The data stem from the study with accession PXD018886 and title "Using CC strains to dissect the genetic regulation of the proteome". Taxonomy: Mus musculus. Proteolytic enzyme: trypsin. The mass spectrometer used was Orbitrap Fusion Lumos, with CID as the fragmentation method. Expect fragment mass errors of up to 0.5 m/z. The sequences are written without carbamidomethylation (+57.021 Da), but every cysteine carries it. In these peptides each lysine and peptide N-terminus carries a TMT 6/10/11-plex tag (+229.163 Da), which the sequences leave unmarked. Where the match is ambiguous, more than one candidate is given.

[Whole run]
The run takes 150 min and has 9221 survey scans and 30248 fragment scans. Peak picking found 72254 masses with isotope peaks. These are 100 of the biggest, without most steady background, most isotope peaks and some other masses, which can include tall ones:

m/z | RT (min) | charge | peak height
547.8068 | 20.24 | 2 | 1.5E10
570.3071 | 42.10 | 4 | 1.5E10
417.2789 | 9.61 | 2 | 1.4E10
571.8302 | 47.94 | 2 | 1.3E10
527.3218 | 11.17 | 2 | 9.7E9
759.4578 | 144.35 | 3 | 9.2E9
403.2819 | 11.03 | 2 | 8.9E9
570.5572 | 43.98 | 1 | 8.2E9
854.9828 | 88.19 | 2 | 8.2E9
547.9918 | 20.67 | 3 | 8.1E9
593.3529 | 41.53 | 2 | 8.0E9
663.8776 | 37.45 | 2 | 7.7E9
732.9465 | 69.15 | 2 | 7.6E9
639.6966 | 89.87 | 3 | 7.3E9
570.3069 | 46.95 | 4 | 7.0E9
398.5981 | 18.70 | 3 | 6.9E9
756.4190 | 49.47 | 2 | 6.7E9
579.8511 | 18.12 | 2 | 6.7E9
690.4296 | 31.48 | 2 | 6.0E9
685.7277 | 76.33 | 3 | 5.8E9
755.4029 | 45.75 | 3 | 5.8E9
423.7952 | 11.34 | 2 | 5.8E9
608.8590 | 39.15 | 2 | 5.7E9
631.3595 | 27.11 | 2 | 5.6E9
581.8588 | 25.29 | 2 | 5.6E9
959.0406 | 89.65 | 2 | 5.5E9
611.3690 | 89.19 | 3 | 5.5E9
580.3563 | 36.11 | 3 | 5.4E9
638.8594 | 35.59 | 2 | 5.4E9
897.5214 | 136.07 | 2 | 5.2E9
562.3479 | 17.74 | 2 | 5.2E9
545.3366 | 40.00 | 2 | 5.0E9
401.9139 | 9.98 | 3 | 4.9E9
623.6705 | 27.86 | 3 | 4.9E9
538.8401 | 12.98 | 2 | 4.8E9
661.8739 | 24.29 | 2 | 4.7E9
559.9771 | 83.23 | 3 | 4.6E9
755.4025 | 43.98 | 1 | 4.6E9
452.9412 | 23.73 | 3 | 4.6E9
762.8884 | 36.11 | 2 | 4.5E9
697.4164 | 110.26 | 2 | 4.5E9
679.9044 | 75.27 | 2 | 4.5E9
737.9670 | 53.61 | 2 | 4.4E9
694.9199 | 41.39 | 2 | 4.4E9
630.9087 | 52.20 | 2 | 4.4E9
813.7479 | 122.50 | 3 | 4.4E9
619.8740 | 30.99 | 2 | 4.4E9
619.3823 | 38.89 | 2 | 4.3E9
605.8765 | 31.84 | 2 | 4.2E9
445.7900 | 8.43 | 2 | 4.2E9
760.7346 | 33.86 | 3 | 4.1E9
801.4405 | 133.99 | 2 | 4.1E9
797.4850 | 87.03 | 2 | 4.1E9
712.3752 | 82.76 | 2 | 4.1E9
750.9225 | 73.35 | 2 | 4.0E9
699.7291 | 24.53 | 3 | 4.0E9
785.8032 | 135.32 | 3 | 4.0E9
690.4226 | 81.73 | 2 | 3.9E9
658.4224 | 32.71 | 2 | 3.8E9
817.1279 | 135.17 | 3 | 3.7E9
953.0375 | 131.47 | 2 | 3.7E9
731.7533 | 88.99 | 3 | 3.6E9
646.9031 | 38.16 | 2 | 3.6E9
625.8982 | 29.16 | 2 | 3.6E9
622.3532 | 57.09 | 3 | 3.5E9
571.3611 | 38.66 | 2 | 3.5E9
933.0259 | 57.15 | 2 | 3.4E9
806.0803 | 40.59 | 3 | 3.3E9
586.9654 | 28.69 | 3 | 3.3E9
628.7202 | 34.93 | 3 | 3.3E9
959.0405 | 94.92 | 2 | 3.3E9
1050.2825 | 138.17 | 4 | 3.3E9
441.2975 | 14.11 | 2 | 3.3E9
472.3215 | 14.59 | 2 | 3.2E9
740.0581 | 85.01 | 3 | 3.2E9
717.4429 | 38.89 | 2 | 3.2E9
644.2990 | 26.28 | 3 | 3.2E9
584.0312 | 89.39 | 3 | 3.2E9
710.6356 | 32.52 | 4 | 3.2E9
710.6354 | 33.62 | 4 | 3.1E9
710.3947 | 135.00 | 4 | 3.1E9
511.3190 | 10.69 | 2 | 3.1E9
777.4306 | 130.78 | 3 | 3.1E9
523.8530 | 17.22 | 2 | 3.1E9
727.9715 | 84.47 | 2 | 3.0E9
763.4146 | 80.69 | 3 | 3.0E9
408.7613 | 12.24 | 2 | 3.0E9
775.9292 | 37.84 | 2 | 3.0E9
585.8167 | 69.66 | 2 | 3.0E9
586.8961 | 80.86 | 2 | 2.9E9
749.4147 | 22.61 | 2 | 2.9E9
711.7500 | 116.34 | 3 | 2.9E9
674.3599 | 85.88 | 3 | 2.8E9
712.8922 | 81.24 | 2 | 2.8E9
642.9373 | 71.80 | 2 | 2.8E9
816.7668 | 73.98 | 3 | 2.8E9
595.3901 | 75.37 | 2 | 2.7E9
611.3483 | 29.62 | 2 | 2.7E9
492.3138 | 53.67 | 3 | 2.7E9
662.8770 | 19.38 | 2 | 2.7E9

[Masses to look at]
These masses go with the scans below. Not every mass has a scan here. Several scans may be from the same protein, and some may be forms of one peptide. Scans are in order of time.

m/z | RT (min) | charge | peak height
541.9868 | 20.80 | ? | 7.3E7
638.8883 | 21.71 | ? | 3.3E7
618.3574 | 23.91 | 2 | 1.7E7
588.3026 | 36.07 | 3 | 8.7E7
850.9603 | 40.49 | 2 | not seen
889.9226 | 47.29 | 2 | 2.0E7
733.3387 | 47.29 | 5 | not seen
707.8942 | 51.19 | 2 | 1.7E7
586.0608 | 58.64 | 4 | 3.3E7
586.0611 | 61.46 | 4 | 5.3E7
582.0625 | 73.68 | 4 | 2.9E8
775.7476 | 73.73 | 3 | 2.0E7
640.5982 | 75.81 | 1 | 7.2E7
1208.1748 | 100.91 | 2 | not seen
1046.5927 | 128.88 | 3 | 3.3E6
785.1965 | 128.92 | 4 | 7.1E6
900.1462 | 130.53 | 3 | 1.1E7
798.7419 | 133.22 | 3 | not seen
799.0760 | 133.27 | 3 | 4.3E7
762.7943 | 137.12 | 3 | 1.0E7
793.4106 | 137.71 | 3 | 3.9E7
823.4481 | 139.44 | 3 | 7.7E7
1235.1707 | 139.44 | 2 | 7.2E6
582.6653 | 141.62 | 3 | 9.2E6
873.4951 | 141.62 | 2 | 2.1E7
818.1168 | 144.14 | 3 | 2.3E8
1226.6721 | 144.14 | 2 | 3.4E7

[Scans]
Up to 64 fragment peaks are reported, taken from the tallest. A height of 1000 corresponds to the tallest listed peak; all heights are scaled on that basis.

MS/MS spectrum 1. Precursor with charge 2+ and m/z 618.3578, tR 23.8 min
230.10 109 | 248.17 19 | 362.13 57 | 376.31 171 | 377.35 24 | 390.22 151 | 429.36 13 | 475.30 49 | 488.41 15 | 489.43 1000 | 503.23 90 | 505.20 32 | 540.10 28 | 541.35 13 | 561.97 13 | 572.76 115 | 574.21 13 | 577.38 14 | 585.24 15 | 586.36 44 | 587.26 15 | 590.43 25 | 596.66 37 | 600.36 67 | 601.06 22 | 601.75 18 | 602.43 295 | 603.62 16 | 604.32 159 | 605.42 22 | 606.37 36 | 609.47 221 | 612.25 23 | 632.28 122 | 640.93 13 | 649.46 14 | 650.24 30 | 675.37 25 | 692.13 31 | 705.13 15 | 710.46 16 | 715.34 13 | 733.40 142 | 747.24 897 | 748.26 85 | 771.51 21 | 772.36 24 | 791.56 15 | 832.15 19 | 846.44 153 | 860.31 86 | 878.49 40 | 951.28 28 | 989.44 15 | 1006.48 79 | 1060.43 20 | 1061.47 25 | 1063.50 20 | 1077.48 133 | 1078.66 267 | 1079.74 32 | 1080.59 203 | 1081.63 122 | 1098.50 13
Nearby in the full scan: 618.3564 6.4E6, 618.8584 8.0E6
Ranking:
1. M(+15.99)SGEPIK	98%
Source protein: Regulation of nuclear pre-mRNA domain-containing protein 2 (Rprd2, Q6NXI6)
Fragment annotation: 376.31 [y1], 489.43 [y2], 503.23 [b3-H2O], 586.36 [y3], 587.26 [y3 13C], 609.47 [parent-H2O^2], 632.28 [b4-H2O], 650.24 [b4], 747.24 [b5], 748.26 [b5 13C], 772.36 [y5], 860.31 [b6]

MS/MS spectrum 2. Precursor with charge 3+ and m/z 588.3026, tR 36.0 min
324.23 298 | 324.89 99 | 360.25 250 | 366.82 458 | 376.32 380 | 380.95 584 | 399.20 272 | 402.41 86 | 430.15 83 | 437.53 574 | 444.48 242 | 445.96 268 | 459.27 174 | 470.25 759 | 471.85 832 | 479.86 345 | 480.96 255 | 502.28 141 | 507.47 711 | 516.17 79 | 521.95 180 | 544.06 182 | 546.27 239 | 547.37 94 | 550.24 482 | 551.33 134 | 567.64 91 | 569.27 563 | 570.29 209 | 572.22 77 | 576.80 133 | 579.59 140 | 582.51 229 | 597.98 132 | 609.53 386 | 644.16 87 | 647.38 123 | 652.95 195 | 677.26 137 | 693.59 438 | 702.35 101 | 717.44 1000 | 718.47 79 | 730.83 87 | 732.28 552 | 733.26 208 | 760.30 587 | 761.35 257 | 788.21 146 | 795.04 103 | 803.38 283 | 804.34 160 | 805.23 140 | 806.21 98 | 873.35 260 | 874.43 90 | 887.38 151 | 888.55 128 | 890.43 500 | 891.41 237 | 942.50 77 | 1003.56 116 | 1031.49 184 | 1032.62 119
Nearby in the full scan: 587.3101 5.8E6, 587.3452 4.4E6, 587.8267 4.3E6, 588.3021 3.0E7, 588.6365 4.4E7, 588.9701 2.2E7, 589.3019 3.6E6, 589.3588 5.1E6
Ranking:
1. CCPLLSAYVASHR	99%
Source protein: Golgi resident protein GCP60 (Acbd3, Q8BMP6)
Fragment annotation: 366.82 [y6^2], 399.20 [y3], 402.41 [y7^2], 445.96 [y8^2], 470.25 [y4], 471.85 [b6-H2O^2], 502.28 [y9^2], 507.47 [b7-H2O^2], 516.17 [b7^2], 550.24 [b2], 551.33 [b2 13C], 569.27 [y5], 570.29 [y5 13C], 582.51 [parent-H2O^3], 597.98 [b8^2], 647.38 [b9^2 or b3], 717.44 [b11-H2O^2], 732.28 [y6], 733.26 [y6 13C], 760.30 [b4], 761.35 [b4 13C], 795.04 [b12^2], 803.38 [y7], 804.34 [y7 13C], 873.35 [b5 or y8-NH3], 890.43 [y8], 891.41 [y8 13C], 942.50 [b6-H2O], 1003.56 [y9], 1031.49 [b7], 1032.62 [b7 13C]

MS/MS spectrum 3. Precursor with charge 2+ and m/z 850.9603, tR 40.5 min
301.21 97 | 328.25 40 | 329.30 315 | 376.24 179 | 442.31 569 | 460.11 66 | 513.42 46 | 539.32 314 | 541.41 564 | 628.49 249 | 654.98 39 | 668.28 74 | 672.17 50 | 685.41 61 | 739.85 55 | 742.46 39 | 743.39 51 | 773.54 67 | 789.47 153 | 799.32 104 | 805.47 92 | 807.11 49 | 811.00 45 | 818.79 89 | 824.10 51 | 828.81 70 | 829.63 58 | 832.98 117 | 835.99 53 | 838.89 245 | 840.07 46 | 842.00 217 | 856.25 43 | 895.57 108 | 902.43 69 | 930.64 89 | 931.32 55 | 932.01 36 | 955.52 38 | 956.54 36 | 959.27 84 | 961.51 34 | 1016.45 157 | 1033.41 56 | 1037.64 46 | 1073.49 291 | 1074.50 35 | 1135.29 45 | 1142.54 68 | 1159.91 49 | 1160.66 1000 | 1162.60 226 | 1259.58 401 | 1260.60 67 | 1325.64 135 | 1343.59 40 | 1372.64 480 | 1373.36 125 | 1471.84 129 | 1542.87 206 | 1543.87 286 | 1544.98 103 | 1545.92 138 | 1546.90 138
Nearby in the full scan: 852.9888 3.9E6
Ranking:
1. VLVSGGCMEYK	99%
Source protein: Inhibitor of Bruton tyrosine kinase (Ibtk, Q6ZPR6)
Fragment annotation: 301.21 [a1], 329.30 [b1], 376.24 [y1], 442.31 [b2], 513.42 [a3], 539.32 [y2], 541.41 [b3], 628.49 [b4], 668.28 [y3], 685.41 [b5], 742.46 [b6], 799.32 [y4], 842.00 [parent-H2O^2], 902.43 [b7], 1016.45 [y6], 1033.41 [b8], 1073.49 [y7], 1074.50 [y7 13C], 1142.54 [y8-H2O], 1160.66 [y8], 1162.60 [b9], 1259.58 [y9], 1260.60 [y9 13C], 1325.64 [b10], 1372.64 [y10]

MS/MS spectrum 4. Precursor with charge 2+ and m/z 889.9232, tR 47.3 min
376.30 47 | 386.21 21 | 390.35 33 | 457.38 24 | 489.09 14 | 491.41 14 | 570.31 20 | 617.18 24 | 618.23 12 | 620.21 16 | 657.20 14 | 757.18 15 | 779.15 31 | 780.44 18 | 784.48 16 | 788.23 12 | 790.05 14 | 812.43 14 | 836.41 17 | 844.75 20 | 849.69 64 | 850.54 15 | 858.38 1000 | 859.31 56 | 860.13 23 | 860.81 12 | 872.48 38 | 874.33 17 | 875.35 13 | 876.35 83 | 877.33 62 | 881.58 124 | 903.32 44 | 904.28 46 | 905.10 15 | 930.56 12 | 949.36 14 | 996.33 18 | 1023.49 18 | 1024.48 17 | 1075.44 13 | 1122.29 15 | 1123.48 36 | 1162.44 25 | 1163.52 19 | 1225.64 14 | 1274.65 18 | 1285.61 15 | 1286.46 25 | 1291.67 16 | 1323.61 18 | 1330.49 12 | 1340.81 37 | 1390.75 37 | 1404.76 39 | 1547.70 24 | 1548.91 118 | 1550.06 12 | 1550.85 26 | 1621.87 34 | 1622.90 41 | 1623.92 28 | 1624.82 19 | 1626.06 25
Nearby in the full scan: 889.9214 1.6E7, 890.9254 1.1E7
Ranking:
1. CVQSGDFVYFDGR	99%
Source protein: Beclin 1-associated autophagy-related key regulator (Atg14, Q8CDJ3)
Fragment annotation: 390.35 [b1], 617.18 [b3], 618.23 [b3 13C], 858.38 [b6-H2O], 876.35 [b6], 903.32 [y7], 1162.44 [y10], 1163.52 [y10 13C], 1404.76 [a10], 1547.70 [b11]

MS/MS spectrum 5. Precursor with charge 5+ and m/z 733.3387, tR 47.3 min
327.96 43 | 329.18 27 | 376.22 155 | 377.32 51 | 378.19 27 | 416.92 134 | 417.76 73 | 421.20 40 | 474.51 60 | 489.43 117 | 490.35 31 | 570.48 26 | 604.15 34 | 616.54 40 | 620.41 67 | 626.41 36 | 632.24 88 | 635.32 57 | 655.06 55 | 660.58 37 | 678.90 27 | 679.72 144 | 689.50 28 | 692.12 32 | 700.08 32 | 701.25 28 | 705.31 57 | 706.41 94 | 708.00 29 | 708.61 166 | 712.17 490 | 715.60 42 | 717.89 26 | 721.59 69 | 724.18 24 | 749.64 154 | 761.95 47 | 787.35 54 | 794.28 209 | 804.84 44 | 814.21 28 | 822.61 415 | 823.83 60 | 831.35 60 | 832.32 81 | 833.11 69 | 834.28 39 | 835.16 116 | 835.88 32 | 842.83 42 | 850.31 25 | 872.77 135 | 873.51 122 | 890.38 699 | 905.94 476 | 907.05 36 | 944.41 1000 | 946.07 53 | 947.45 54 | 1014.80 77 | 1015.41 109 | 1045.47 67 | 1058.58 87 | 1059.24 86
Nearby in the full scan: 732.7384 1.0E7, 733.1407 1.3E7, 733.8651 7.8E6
Ranking: no reliable match

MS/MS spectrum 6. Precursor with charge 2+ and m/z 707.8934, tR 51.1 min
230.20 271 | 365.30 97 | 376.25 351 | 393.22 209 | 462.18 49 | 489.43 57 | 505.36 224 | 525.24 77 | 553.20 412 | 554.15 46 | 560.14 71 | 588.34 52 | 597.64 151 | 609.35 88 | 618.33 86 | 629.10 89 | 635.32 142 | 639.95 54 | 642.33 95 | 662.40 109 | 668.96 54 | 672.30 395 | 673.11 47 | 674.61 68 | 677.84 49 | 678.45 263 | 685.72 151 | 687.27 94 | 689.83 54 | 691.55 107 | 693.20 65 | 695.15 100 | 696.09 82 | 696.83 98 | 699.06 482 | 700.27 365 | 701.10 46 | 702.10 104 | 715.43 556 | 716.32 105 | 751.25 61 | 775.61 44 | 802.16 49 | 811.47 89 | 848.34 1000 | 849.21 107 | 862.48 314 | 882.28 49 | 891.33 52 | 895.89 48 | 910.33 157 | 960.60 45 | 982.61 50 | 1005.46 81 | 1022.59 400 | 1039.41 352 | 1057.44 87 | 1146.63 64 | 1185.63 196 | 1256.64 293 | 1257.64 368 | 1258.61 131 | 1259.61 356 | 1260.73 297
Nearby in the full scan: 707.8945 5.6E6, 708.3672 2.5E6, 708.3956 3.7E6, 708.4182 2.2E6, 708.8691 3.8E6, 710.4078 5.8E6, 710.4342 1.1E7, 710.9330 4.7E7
Ranking:
1. YCFPIEK	99%
Source protein: Bile acid-CoA:amino acid N-acyltransferase (Baat, Q91X34)
Fragment annotation: 365.30 [a1], 376.25 [y1], 393.22 [b1], 505.36 [y2], 525.24 [a2], 553.20 [b2], 554.15 [b2 13C], 618.33 [y3], 672.30 [a3], 699.06 [parent-H2O^2], 715.43 [y4], 716.32 [y4 13C], 862.48 [y5], 910.33 [b5], 1005.46 [y6-NH3], 1022.59 [y6], 1039.41 [b6]

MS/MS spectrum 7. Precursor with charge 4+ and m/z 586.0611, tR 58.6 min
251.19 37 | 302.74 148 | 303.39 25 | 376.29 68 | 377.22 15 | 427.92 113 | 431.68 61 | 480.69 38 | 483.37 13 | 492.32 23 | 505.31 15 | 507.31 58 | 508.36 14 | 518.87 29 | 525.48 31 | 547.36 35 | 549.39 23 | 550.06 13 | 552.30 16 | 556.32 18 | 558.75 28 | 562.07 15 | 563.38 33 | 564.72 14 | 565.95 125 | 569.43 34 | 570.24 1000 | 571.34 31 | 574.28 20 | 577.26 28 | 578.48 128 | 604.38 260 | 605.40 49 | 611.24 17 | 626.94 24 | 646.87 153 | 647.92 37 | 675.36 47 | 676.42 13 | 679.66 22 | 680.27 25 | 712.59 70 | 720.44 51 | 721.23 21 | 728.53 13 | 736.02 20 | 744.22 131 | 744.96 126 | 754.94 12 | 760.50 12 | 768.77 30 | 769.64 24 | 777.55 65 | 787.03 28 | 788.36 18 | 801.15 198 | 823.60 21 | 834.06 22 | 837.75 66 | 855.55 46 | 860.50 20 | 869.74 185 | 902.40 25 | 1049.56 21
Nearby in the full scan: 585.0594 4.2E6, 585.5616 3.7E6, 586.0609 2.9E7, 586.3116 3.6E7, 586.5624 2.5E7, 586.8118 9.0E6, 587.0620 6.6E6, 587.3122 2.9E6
Ranking:
1. M(+15.99)GLQINFHGDELHPMK	99%
Source protein: Probable imidazolonepropionase (Amdhd1, Q9DBA8)
Fragment annotation: 302.74 [y3^2], 376.29 [y1], 427.92 [y5^2], 492.32 [y6^2], 507.31 [y2], 508.36 [y2 13C], 547.36 [b3], 578.48 [y8^2], 604.38 [y3], 605.40 [y3 13C], 646.87 [y9^2], 675.36 [b4], 676.42 [b4 13C], 720.44 [y10^2], 744.22 [b11^2], 777.55 [y11^2], 801.15 [b12^2], 834.06 [y12^2], 869.74 [b13^2], 1049.56 [b7]

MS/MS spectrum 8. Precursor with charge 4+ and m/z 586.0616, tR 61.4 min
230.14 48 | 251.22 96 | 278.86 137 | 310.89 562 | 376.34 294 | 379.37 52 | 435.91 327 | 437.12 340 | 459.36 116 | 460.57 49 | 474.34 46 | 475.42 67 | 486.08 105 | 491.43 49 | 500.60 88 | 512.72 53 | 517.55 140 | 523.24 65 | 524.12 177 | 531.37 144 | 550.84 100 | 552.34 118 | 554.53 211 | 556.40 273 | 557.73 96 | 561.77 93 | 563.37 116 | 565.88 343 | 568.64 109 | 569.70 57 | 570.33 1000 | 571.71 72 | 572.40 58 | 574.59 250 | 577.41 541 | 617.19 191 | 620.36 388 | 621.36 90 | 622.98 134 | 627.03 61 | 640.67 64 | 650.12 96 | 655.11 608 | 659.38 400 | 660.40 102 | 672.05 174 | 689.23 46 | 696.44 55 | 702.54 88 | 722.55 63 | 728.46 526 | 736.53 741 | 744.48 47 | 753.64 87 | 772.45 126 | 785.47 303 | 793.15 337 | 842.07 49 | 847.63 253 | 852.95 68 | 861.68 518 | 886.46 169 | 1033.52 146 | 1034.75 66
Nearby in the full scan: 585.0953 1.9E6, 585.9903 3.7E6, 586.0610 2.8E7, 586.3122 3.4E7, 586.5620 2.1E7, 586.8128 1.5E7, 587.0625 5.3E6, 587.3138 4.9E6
Ranking:
1. MGLQINFHGDELHPM(+15.99)K	99%
Source protein: Probable imidazolonepropionase (Amdhd1, Q9DBA8)
Fragment annotation: 310.89 [y3^2], 376.34 [y1], 379.37 [y4^2], 435.91 [y5^2], 437.12 [y9^3], 486.08 [y10^3], 523.24 [y2], 524.12 [y11^3], 531.37 [b3], 561.77 [y12^3], 620.36 [y3], 621.36 [y3 13C], 655.11 [y9^2], 659.38 [b4], 660.40 [b4 13C], 672.05 [b10^2], 728.46 [y10^2], 736.53 [b11^2], 744.48 [a5], 772.45 [b5], 785.47 [y11^2], 793.15 [b12^2], 842.07 [y12^2], 861.68 [b13^2], 886.46 [b6], 1033.52 [b7]

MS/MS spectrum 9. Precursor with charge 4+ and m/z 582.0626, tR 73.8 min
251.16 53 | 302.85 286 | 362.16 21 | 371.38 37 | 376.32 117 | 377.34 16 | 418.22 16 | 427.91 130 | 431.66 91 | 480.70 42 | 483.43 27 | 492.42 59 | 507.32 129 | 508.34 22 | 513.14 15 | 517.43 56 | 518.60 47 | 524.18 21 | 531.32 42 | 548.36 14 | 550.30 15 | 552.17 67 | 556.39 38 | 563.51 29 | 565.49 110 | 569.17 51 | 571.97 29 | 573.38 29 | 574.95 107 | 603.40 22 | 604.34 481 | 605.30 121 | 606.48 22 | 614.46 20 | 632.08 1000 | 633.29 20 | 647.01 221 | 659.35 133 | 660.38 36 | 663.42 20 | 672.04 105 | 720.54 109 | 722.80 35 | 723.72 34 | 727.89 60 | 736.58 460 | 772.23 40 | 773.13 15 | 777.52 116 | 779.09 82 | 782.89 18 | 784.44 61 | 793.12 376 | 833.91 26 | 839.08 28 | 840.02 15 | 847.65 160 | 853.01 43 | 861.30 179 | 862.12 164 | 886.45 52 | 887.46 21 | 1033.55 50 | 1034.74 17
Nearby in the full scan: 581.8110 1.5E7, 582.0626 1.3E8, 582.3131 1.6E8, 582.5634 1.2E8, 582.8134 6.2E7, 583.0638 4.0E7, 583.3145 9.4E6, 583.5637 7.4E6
Relative to scan 7, this peptide measures about 15.99 Da lighter. Recurring here: scan 7's y3, y3^2, y5^2, y6^2, y9^2, y10^2, y11^2 and y12^2. Shifted by that mass, divided by the ion's charge: that scan's b3 to 531.32, b4 to 659.35, b7 to 1033.55, b11^2 to 736.58, b12^2 to 793.12.
Ranking:
1. MGLQINFHGDELHPMK	99%
Source protein: Probable imidazolonepropionase (Amdhd1, Q9DBA8)
Fragment annotation: 302.85 [y3^2], 371.38 [y4^2], 376.32 [y1], 377.34 [y1 13C], 427.91 [y5^2], 431.66 [y9^3], 492.42 [y6^2], 507.32 [y2], 508.34 [y2 13C], 531.32 [b3], 574.95 [b13^3], 604.34 [y3], 605.30 [y3 13C], 647.01 [y9^2], 659.35 [b4], 660.38 [b4 13C], 672.04 [b10^2], 720.54 [y10^2], 736.58 [b11^2], 777.52 [y11^2], 793.12 [b12^2], 833.91 [y12^2], 861.30 [b13^2], 886.45 [b6], 887.46 [b6 13C], 1033.55 [b7], 1034.74 [b7 13C]

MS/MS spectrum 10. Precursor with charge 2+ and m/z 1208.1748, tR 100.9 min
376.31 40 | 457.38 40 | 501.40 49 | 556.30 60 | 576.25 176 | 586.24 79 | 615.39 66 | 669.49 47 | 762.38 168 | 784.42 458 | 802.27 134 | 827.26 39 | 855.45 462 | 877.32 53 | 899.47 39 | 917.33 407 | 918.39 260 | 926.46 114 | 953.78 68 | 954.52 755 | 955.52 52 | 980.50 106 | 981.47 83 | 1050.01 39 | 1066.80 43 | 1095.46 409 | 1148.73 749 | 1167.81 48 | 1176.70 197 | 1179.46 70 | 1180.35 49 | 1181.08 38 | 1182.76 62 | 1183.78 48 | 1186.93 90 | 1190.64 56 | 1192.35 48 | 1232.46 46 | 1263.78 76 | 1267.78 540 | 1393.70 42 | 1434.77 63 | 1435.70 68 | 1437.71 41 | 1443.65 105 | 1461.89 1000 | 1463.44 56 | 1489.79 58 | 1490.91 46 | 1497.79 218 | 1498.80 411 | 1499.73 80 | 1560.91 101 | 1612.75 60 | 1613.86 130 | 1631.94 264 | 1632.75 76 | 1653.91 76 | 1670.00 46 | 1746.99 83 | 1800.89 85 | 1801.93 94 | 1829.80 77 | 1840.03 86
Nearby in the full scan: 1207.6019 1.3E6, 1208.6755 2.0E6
Ranking:
1. VQVLDAVPTN(+0.98)GLTDADVTK	99%
Source protein: 1-acyl-sn-glycerol-3-phosphate acyltransferase beta (Agpat2, Q8K3K7)
Fragment annotation: 376.31 [y1], 457.38 [b2], 556.30 [b3], 576.25 [y3], 669.49 [b4], 762.38 [y5], 784.42 [b5], 855.45 [b6], 926.46 [a7], 954.52 [b7], 955.52 [b7 13C], 980.50 [y17^2], 1148.73 [y9], 1263.78 [y10], 1267.78 [b10], 1437.71 [b12], 1461.89 [y12], 1560.91 [y13], 1613.86 [y14-H2O], 1631.94 [y14], 1632.75 [y14 13C], 1653.91 [b14], 1746.99 [y15], 1840.03 [b16]

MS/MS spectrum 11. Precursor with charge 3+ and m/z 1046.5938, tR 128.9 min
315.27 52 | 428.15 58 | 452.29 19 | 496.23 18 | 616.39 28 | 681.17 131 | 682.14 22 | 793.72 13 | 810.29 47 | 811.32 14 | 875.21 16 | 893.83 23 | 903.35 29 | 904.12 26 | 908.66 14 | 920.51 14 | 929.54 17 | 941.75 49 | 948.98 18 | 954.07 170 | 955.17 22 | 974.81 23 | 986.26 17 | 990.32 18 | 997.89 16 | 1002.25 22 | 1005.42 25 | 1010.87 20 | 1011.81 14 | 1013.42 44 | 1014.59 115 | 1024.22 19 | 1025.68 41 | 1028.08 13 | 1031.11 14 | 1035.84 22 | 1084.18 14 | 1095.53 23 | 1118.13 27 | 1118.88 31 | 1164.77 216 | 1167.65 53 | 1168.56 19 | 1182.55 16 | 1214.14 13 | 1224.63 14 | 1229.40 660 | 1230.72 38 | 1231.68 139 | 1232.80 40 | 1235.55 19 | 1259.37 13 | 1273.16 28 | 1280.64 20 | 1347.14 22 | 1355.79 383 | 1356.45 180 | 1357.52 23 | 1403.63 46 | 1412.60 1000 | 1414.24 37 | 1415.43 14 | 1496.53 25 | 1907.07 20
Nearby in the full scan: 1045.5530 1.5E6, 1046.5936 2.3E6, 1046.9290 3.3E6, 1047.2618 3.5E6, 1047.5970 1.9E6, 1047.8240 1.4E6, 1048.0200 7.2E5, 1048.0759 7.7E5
Ranking:
1. ATFLQISQIPQENSAIKEPGVLPAQ	90%
Source protein: 1-acyl-sn-glycerol-3-phosphate acyltransferase beta (Agpat2, Q8K3K7)
Fragment annotation: 315.27 [y3], 428.15 [y4], 616.39 [b9^2], 681.17 [y7], 682.14 [y7 13C], 810.29 [y8], 811.32 [y8 13C], 893.83 [b14^2], 903.35 [b6], 954.07 [y16^2], 1010.87 [y17^2], 1118.13 [y19^2], 1164.77 [b17^2], 1167.65 [y9], 1168.56 [y9 13C], 1229.40 [b18^2], 1231.68 [b9], 1232.80 [b9 13C], 1280.64 [y10], 1355.79 [b21^2], 1412.60 [b22^2], 1496.53 [b24^2], 1907.07 [y16]

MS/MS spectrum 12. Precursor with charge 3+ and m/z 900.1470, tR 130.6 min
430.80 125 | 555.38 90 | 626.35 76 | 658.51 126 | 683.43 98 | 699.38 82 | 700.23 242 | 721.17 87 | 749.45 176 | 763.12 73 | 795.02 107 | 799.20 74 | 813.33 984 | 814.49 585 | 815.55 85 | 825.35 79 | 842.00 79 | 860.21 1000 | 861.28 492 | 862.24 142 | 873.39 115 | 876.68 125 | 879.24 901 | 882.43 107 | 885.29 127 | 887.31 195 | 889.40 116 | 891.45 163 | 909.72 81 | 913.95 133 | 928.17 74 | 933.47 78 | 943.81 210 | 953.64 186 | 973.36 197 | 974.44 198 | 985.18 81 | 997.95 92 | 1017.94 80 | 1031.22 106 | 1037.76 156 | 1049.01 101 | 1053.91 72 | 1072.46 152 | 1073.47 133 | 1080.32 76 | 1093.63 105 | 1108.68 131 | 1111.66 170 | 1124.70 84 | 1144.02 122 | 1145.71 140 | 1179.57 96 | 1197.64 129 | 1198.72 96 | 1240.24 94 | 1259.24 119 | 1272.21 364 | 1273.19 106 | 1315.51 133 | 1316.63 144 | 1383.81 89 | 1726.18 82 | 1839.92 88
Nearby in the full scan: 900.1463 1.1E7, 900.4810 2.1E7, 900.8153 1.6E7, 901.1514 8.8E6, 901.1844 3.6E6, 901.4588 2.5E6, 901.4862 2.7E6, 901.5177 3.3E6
Ranking:
1. M(+15.99)PILIPSLSWGGEVIPHAAAQEH	98%
Source protein: Bile acid-CoA:amino acid N-acyltransferase (Baat, Q91X34)
Fragment annotation: 430.80 [y8^2], 626.35 [y6], 658.51 [y13^2], 700.23 [b4], 721.17 [b11^2], 749.45 [b12^2], 763.12 [y7], 795.02 [y15^2], 813.33 [b5], 814.49 [b5 13C], 860.21 [y8], 861.28 [y8 13C], 882.43 [a6], 943.81 [y18^2], 973.36 [y9], 1072.46 [y10], 1144.02 [b20^2], 1179.57 [b9-H2O], 1197.64 [b9], 1198.72 [b9 13C], 1272.21 [b22^2], 1315.51 [y13], 1383.81 [b10]

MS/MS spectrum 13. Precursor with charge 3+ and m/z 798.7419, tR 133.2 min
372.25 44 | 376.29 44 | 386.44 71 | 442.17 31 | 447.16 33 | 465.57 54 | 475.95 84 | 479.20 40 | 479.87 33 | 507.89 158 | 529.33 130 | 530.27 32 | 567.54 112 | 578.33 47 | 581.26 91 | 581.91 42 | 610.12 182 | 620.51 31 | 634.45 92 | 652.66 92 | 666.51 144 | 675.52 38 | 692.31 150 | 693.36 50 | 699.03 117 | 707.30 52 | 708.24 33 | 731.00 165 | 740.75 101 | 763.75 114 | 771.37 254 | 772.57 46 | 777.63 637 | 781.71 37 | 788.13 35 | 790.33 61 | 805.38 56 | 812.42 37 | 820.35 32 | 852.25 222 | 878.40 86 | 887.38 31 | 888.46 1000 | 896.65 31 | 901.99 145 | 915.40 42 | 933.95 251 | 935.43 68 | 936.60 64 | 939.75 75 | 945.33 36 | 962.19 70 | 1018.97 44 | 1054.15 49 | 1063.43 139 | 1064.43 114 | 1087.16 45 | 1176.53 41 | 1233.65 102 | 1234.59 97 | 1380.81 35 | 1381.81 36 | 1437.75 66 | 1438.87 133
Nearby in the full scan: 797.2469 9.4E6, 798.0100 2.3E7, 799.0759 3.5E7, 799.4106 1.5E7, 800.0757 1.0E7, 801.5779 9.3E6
Ranking:
1. M(+15.99)EQHWGFGLEELYGLALR	99%
Source protein: Golgi resident protein GCP60 (Acbd3, Q8BMP6)
Fragment annotation: 479.20 [b5^2], 507.89 [b6^2], 529.33 [y5], 530.27 [y5 13C], 581.26 [b7^2], 610.12 [b8^2], 634.45 [b3], 666.51 [b9^2], 692.31 [y6], 693.36 [y6 13C], 731.00 [b10^2], 771.37 [b4], 805.38 [y7], 812.42 [y14^2], 852.25 [b12^2], 962.19 [b14^2], 1054.15 [b16^2], 1063.43 [y9], 1064.43 [y9 13C], 1176.53 [y10], 1233.65 [y11], 1234.59 [y11 13C], 1380.81 [y12], 1381.81 [y12 13C], 1437.75 [y13]

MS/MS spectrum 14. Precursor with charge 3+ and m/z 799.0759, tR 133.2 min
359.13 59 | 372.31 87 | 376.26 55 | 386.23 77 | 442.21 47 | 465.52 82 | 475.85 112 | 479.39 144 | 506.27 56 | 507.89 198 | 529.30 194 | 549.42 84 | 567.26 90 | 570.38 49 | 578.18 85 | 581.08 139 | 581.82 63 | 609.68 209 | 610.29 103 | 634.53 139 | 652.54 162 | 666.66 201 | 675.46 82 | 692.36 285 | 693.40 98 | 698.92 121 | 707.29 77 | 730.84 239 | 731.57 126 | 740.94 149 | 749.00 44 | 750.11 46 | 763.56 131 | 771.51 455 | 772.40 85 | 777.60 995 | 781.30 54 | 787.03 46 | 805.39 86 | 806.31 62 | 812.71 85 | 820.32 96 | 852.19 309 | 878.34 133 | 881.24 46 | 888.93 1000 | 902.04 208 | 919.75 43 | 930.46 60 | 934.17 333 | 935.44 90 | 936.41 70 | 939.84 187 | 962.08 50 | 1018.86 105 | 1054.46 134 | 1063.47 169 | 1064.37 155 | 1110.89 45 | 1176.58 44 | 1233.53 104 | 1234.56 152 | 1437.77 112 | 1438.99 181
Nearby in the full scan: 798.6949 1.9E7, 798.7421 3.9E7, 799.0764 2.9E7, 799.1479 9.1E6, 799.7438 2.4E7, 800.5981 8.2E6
Ranking:
1. M(+15.99)EQHWGFGLEELYGLALR with an M+1 precursor	99%
Source protein: Golgi resident protein GCP60 (Acbd3, Q8BMP6)
Fragment annotation: 359.13 [y3], 386.23 [b4^2], 479.39 [b5^2], 506.27 [b2], 507.89 [b6^2], 529.30 [y5], 609.68 [b8^2], 666.66 [b9^2], 692.36 [y6], 693.40 [y6 13C], 730.84 [b10^2], 771.51 [b4], 772.40 [b4 13C], 805.39 [y7], 812.71 [y14^2], 852.19 [b12^2], 881.24 [y15^2], 962.08 [b14^2], 1018.86 [b15^2], 1054.46 [b16^2], 1063.47 [y9], 1110.89 [b17^2], 1176.58 [y10], 1233.53 [y11], 1437.77 [y13]

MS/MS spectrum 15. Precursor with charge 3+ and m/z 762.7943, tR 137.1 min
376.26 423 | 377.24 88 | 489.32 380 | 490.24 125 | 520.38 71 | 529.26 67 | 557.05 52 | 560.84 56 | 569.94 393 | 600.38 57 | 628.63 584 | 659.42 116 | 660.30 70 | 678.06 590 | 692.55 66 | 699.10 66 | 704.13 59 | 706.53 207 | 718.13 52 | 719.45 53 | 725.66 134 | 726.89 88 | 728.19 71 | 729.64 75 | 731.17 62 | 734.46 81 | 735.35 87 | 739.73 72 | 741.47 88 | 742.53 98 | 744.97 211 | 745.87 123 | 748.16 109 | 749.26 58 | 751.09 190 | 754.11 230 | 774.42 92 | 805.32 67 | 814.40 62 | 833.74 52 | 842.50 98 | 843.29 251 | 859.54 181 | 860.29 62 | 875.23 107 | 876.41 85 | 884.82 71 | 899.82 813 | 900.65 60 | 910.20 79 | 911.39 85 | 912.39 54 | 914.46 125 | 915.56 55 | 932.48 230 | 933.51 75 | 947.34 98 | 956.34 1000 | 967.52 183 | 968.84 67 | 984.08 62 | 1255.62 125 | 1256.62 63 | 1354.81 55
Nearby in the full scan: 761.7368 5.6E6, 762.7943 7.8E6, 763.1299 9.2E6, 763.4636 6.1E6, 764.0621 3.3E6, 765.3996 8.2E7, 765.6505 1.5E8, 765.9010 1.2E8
Ranking:
1. SLAVLEGASVVVGTDGLIK	99%
Source protein: Probable imidazolonepropionase (Amdhd1, Q9DBA8)
Fragment annotation: 376.26 [y1], 377.24 [y1 13C], 489.32 [y2], 490.24 [y2 13C], 520.38 [b9-H2O^2], 529.26 [b9^2], 569.94 [b10-H2O^2], 600.38 [b4], 628.63 [b11^2], 659.42 [y4], 678.06 [b12^2], 706.53 [b13^2], 748.16 [b14-H2O^2], 774.42 [y5], 842.50 [b6], 899.82 [b17^2], 914.46 [y7-H2O], 932.48 [y7], 933.51 [y7 13C], 956.34 [b18^2], 1255.62 [b11], 1256.62 [b11 13C], 1354.81 [b12]

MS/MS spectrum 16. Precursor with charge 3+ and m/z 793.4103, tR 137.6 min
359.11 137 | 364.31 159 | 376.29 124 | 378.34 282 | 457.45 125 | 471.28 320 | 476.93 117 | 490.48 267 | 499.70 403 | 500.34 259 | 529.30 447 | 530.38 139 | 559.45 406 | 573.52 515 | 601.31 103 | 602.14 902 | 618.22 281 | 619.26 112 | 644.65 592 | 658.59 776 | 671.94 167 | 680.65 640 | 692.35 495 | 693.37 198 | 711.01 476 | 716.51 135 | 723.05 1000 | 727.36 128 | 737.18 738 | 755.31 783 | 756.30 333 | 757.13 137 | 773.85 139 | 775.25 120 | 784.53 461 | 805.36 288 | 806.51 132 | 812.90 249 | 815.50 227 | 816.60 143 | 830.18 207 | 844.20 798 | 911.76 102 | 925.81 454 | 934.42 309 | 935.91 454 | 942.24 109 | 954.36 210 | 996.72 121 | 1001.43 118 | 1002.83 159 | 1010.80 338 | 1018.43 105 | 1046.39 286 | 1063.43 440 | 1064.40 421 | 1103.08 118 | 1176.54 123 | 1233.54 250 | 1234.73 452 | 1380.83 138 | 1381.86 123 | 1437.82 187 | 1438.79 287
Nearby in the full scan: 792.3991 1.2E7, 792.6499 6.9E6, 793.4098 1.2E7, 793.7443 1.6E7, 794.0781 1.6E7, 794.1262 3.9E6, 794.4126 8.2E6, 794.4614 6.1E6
Compared with scan 13, this peptide measures about 15.99 Da lighter. Recurring here: that scan's y5, y6, y7, y9, y10, y11, y13 and y14^2. Shifted by that mass, divided by the ion's charge: scan 13's b3 to 618.22, b4 to 755.31, b5^2 to 471.28, b6^2 to 499.70, b7^2 to 573.52.
Ranking:
1. MEQHWGFGLEELYGLALR	99%
Source protein: Golgi resident protein GCP60 (Acbd3, Q8BMP6)
Fragment annotation: 359.11 [y3], 378.34 [b4^2], 471.28 [b5^2], 499.70 [b6^2], 529.30 [y5], 530.38 [y5 13C], 573.52 [b7^2], 618.22 [b3], 619.26 [b3 13C], 658.59 [b9^2], 692.35 [y6], 693.37 [y6 13C], 723.05 [b10^2], 755.31 [b4], 756.30 [b4 13C], 805.36 [y7], 806.51 [y7 13C], 812.90 [y14^2], 844.20 [b12^2], 925.81 [b13^2], 934.42 [y8], 954.36 [b14^2], 1010.80 [b15^2], 1046.39 [b16^2 or y9-NH3], 1063.43 [y9], 1176.54 [y10], 1233.54 [y11], 1437.82 [y13]

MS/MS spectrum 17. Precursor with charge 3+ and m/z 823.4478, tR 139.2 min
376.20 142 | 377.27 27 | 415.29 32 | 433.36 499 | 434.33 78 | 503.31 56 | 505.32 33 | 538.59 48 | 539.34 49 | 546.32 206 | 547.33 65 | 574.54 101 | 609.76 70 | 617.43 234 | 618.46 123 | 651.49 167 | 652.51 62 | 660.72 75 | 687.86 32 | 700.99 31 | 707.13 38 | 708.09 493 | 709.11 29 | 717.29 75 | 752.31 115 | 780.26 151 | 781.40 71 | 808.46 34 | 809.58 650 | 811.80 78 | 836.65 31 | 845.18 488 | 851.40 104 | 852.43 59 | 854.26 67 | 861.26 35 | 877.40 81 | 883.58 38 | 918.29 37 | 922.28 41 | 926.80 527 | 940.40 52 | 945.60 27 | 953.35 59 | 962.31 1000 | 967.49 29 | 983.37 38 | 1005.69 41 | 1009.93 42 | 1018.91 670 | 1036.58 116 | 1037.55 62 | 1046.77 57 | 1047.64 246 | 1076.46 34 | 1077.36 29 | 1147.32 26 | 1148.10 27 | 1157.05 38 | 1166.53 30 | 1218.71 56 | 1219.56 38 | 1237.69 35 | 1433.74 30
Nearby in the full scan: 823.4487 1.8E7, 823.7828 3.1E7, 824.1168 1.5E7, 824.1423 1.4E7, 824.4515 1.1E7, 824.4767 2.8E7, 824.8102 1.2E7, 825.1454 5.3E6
Ranking:
1. M(+15.99)SMPEALAAATINAAYALGK	65%
2. MSM(+15.99)PEALAAATINAAYALGK	30%
The peaks do not settle the modification site.
Source protein: Probable imidazolonepropionase (Amdhd1, Q9DBA8)
Fragment annotation (top candidate): 376.20 [y1], 415.29 [y2-H2O], 433.36 [y2], 434.33 [y2 13C], 546.32 [y3], 547.33 [y3 13C], 574.54 [b9^2], 609.76 [b10^2], 617.43 [y4], 618.46 [y4 13C], 651.49 [b11-H2O^2], 708.09 [b12-H2O^2], 780.26 [y5 or y14-H2O^2], 809.58 [b14^2], 845.18 [b15^2], 851.40 [y6], 852.43 [y6 13C], 926.80 [b16^2], 962.31 [b17^2], 1018.91 [b18^2], 1036.58 [y8], 1037.55 [y8 13C], 1076.46 [b8], 1077.36 [b8 13C], 1218.71 [b10], 1219.56 [b10 13C]

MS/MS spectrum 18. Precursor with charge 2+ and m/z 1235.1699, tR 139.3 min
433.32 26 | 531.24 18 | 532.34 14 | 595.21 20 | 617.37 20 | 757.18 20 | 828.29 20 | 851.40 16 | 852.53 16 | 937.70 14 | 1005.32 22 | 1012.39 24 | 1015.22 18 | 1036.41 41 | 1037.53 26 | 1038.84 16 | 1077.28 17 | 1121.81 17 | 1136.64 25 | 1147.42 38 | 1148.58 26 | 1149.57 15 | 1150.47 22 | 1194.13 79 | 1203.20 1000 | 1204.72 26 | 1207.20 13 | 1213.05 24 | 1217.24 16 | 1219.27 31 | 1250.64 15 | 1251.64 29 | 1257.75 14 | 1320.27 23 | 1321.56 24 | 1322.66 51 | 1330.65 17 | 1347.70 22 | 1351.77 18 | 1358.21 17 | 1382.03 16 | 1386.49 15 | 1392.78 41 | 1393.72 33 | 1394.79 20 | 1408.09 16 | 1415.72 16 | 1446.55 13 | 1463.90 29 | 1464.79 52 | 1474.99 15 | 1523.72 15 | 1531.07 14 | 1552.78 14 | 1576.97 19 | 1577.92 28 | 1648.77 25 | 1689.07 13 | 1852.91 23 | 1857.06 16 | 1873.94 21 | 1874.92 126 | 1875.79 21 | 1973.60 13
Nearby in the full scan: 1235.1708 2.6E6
Ranking:
1. M(+15.99)SMPEALAAATINAAYALGK with an M+1 precursor	75%
2. MSM(+15.99)PEALAAATINAAYALGK with an M+1 precursor	15%
The peaks do not settle the modification site.
Source protein: Probable imidazolonepropionase (Amdhd1, Q9DBA8)
Fragment annotation (top candidate): 433.32 [y2], 617.37 [y4], 1005.32 [b7], 1036.41 [y8], 1037.53 [y8 13C], 1147.42 [b9], 1148.58 [b9 13C], 1321.56 [y11], 1392.78 [y12], 1393.72 [y12 13C], 1463.90 [y13], 1873.94 [y17]

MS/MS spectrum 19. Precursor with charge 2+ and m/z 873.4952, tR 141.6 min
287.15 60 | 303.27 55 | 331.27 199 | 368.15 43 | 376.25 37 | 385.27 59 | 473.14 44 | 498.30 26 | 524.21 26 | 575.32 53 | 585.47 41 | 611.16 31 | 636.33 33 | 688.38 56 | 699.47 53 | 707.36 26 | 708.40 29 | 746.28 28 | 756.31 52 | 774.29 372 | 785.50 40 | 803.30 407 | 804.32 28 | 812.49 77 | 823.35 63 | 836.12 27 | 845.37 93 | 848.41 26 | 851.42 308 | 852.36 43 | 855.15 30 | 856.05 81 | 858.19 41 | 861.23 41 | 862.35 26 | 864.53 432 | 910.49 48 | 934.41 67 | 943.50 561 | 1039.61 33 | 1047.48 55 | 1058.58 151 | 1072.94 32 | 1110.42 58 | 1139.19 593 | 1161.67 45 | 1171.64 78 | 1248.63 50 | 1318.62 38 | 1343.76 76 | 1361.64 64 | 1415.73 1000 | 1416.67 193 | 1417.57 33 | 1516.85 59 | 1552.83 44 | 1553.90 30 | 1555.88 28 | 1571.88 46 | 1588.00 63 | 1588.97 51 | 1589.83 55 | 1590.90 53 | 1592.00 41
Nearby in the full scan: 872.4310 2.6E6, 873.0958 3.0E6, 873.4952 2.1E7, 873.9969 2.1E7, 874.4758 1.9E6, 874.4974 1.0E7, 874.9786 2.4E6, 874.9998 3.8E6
Ranking:
1. TPFIDMLNSLPLR	99%
Source protein: Non-lysosomal glucosylceramidase (Gba2, Q69ZF3)
Fragment annotation: 303.27 [a1], 331.27 [b1], 368.15 [y3-NH3], 385.27 [y3], 498.30 [y4], 575.32 [b3], 585.47 [y5], 688.38 [b4], 708.40 [y12^2], 785.50 [b5-H2O], 803.30 [b5], 804.32 [b5 13C], 812.49 [y7], 864.53 [parent-H2O^2], 934.41 [b6], 943.50 [y8], 1047.48 [b7], 1058.58 [y9], 1161.67 [b8], 1171.64 [y10], 1248.63 [b9], 1318.62 [y11], 1343.76 [b10-H2O], 1361.64 [b10], 1415.73 [y12], 1416.67 [y12 13C], 1571.88 [b12]

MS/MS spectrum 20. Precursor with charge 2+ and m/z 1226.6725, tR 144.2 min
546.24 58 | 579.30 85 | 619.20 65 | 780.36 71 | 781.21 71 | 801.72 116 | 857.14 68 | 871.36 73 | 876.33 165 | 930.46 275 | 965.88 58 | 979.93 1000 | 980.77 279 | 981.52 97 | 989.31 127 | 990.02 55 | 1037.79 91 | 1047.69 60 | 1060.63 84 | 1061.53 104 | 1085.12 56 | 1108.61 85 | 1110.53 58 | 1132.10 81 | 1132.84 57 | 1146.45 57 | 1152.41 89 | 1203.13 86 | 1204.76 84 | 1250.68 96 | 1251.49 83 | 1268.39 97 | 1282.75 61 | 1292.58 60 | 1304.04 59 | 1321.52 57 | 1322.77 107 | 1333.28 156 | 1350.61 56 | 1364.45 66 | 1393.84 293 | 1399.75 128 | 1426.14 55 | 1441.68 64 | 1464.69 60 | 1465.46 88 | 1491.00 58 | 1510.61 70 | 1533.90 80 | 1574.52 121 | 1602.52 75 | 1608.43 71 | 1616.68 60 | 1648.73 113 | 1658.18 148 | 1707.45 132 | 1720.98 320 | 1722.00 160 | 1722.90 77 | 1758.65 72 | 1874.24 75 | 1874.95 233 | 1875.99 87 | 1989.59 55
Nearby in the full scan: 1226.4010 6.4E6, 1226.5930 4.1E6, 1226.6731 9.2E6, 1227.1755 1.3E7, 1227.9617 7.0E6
Ranking:
1. MSMPEALAAATINAAYALGK	90%
Source protein: Probable imidazolonepropionase (Amdhd1, Q9DBA8)
Fragment annotation: 546.24 [y3], 579.30 [b3], 780.36 [y5], 876.33 [b6], 989.31 [b7], 1037.79 [y19-H2O^2], 1060.63 [b8], 1250.68 [y10], 1251.49 [y10 13C], 1321.52 [y11]

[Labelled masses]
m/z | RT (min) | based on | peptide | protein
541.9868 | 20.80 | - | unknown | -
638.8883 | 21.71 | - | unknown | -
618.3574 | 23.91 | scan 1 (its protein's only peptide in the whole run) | M(+15.99)SGEPIK | Rprd2 (rests on one peptide)
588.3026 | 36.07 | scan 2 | CCPLLSAYVASHR | Acbd3
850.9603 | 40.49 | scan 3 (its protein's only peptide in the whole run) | VLVSGGCMEYK | Ibtk (rests on one peptide)
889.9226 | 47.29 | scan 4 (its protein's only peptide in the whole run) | CVQSGDFVYFDGR | Atg14 (rests on one peptide)
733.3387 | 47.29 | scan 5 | unknown | -
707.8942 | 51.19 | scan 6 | YCFPIEK | Baat
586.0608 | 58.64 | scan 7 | M(+15.99)GLQINFHGDELHPMK | Amdhd1
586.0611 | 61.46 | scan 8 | MGLQINFHGDELHPM(+15.99)K | Amdhd1
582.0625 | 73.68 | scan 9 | MGLQINFHGDELHPMK | Amdhd1
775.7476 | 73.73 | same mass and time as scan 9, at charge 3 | MGLQINFHGDELHPMK | Amdhd1
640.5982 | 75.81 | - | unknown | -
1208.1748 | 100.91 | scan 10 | VQVLDAVPTN(+0.98)GLTDADVTK | Agpat2
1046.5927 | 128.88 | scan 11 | ATFLQISQIPQENSAIKEPGVLPAQ | Agpat2
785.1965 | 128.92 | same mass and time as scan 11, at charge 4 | ATFLQISQIPQENSAIKEPGVLPAQ | Agpat2
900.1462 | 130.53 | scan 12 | M(+15.99)PILIPSLSWGGEVIPHAAAQEH | Baat
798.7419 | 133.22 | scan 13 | M(+15.99)EQHWGFGLEELYGLALR | Acbd3
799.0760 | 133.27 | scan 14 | M(+15.99)EQHWGFGLEELYGLALR with an M+1 precursor | Acbd3
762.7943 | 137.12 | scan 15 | SLAVLEGASVVVGTDGLIK | Amdhd1
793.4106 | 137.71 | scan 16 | MEQHWGFGLEELYGLALR | Acbd3
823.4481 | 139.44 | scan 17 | M(+15.99)SMPEALAAATINAAYALGK (site uncertain) | Amdhd1
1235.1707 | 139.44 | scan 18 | M(+15.99)SMPEALAAATINAAYALGK with an M+1 precursor (site uncertain) | Amdhd1
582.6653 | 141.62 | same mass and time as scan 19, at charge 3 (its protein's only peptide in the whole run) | TPFIDMLNSLPLR | Gba2 (rests on one peptide)
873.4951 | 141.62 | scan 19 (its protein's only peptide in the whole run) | TPFIDMLNSLPLR | Gba2 (rests on one peptide)
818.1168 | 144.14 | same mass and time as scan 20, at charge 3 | MSMPEALAAATINAAYALGK | Amdhd1
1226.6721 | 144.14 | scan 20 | MSMPEALAAATINAAYALGK | Amdhd1

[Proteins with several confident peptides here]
- Scans 2, 13, 14 and 16: 2 peptides of Golgi resident protein GCP60 (Acbd3, Q8BMP6). These scans cover residues 72-89 and 165-177 of its 525 residues.
- Scans 6 and 12: 2 peptides of Bile acid-CoA:amino acid N-acyltransferase (Baat, Q91X34). These scans cover residues 309-315 and 377-399 of its 420 residues.
- Scans 7, 8, 9, 15, 17, 18 and 20: 3 peptides of Probable imidazolonepropionase (Amdhd1, Q9DBA8). These scans cover residues 33-51, 253-268 and 357-376 of its 426 residues.
- Scans 10 and 11: 2 peptides of 1-acyl-sn-glycerol-3-phosphate acyltransferase beta (Agpat2, Q8K3K7). These scans cover residues 225-243 and 254-278 of its 278 residues.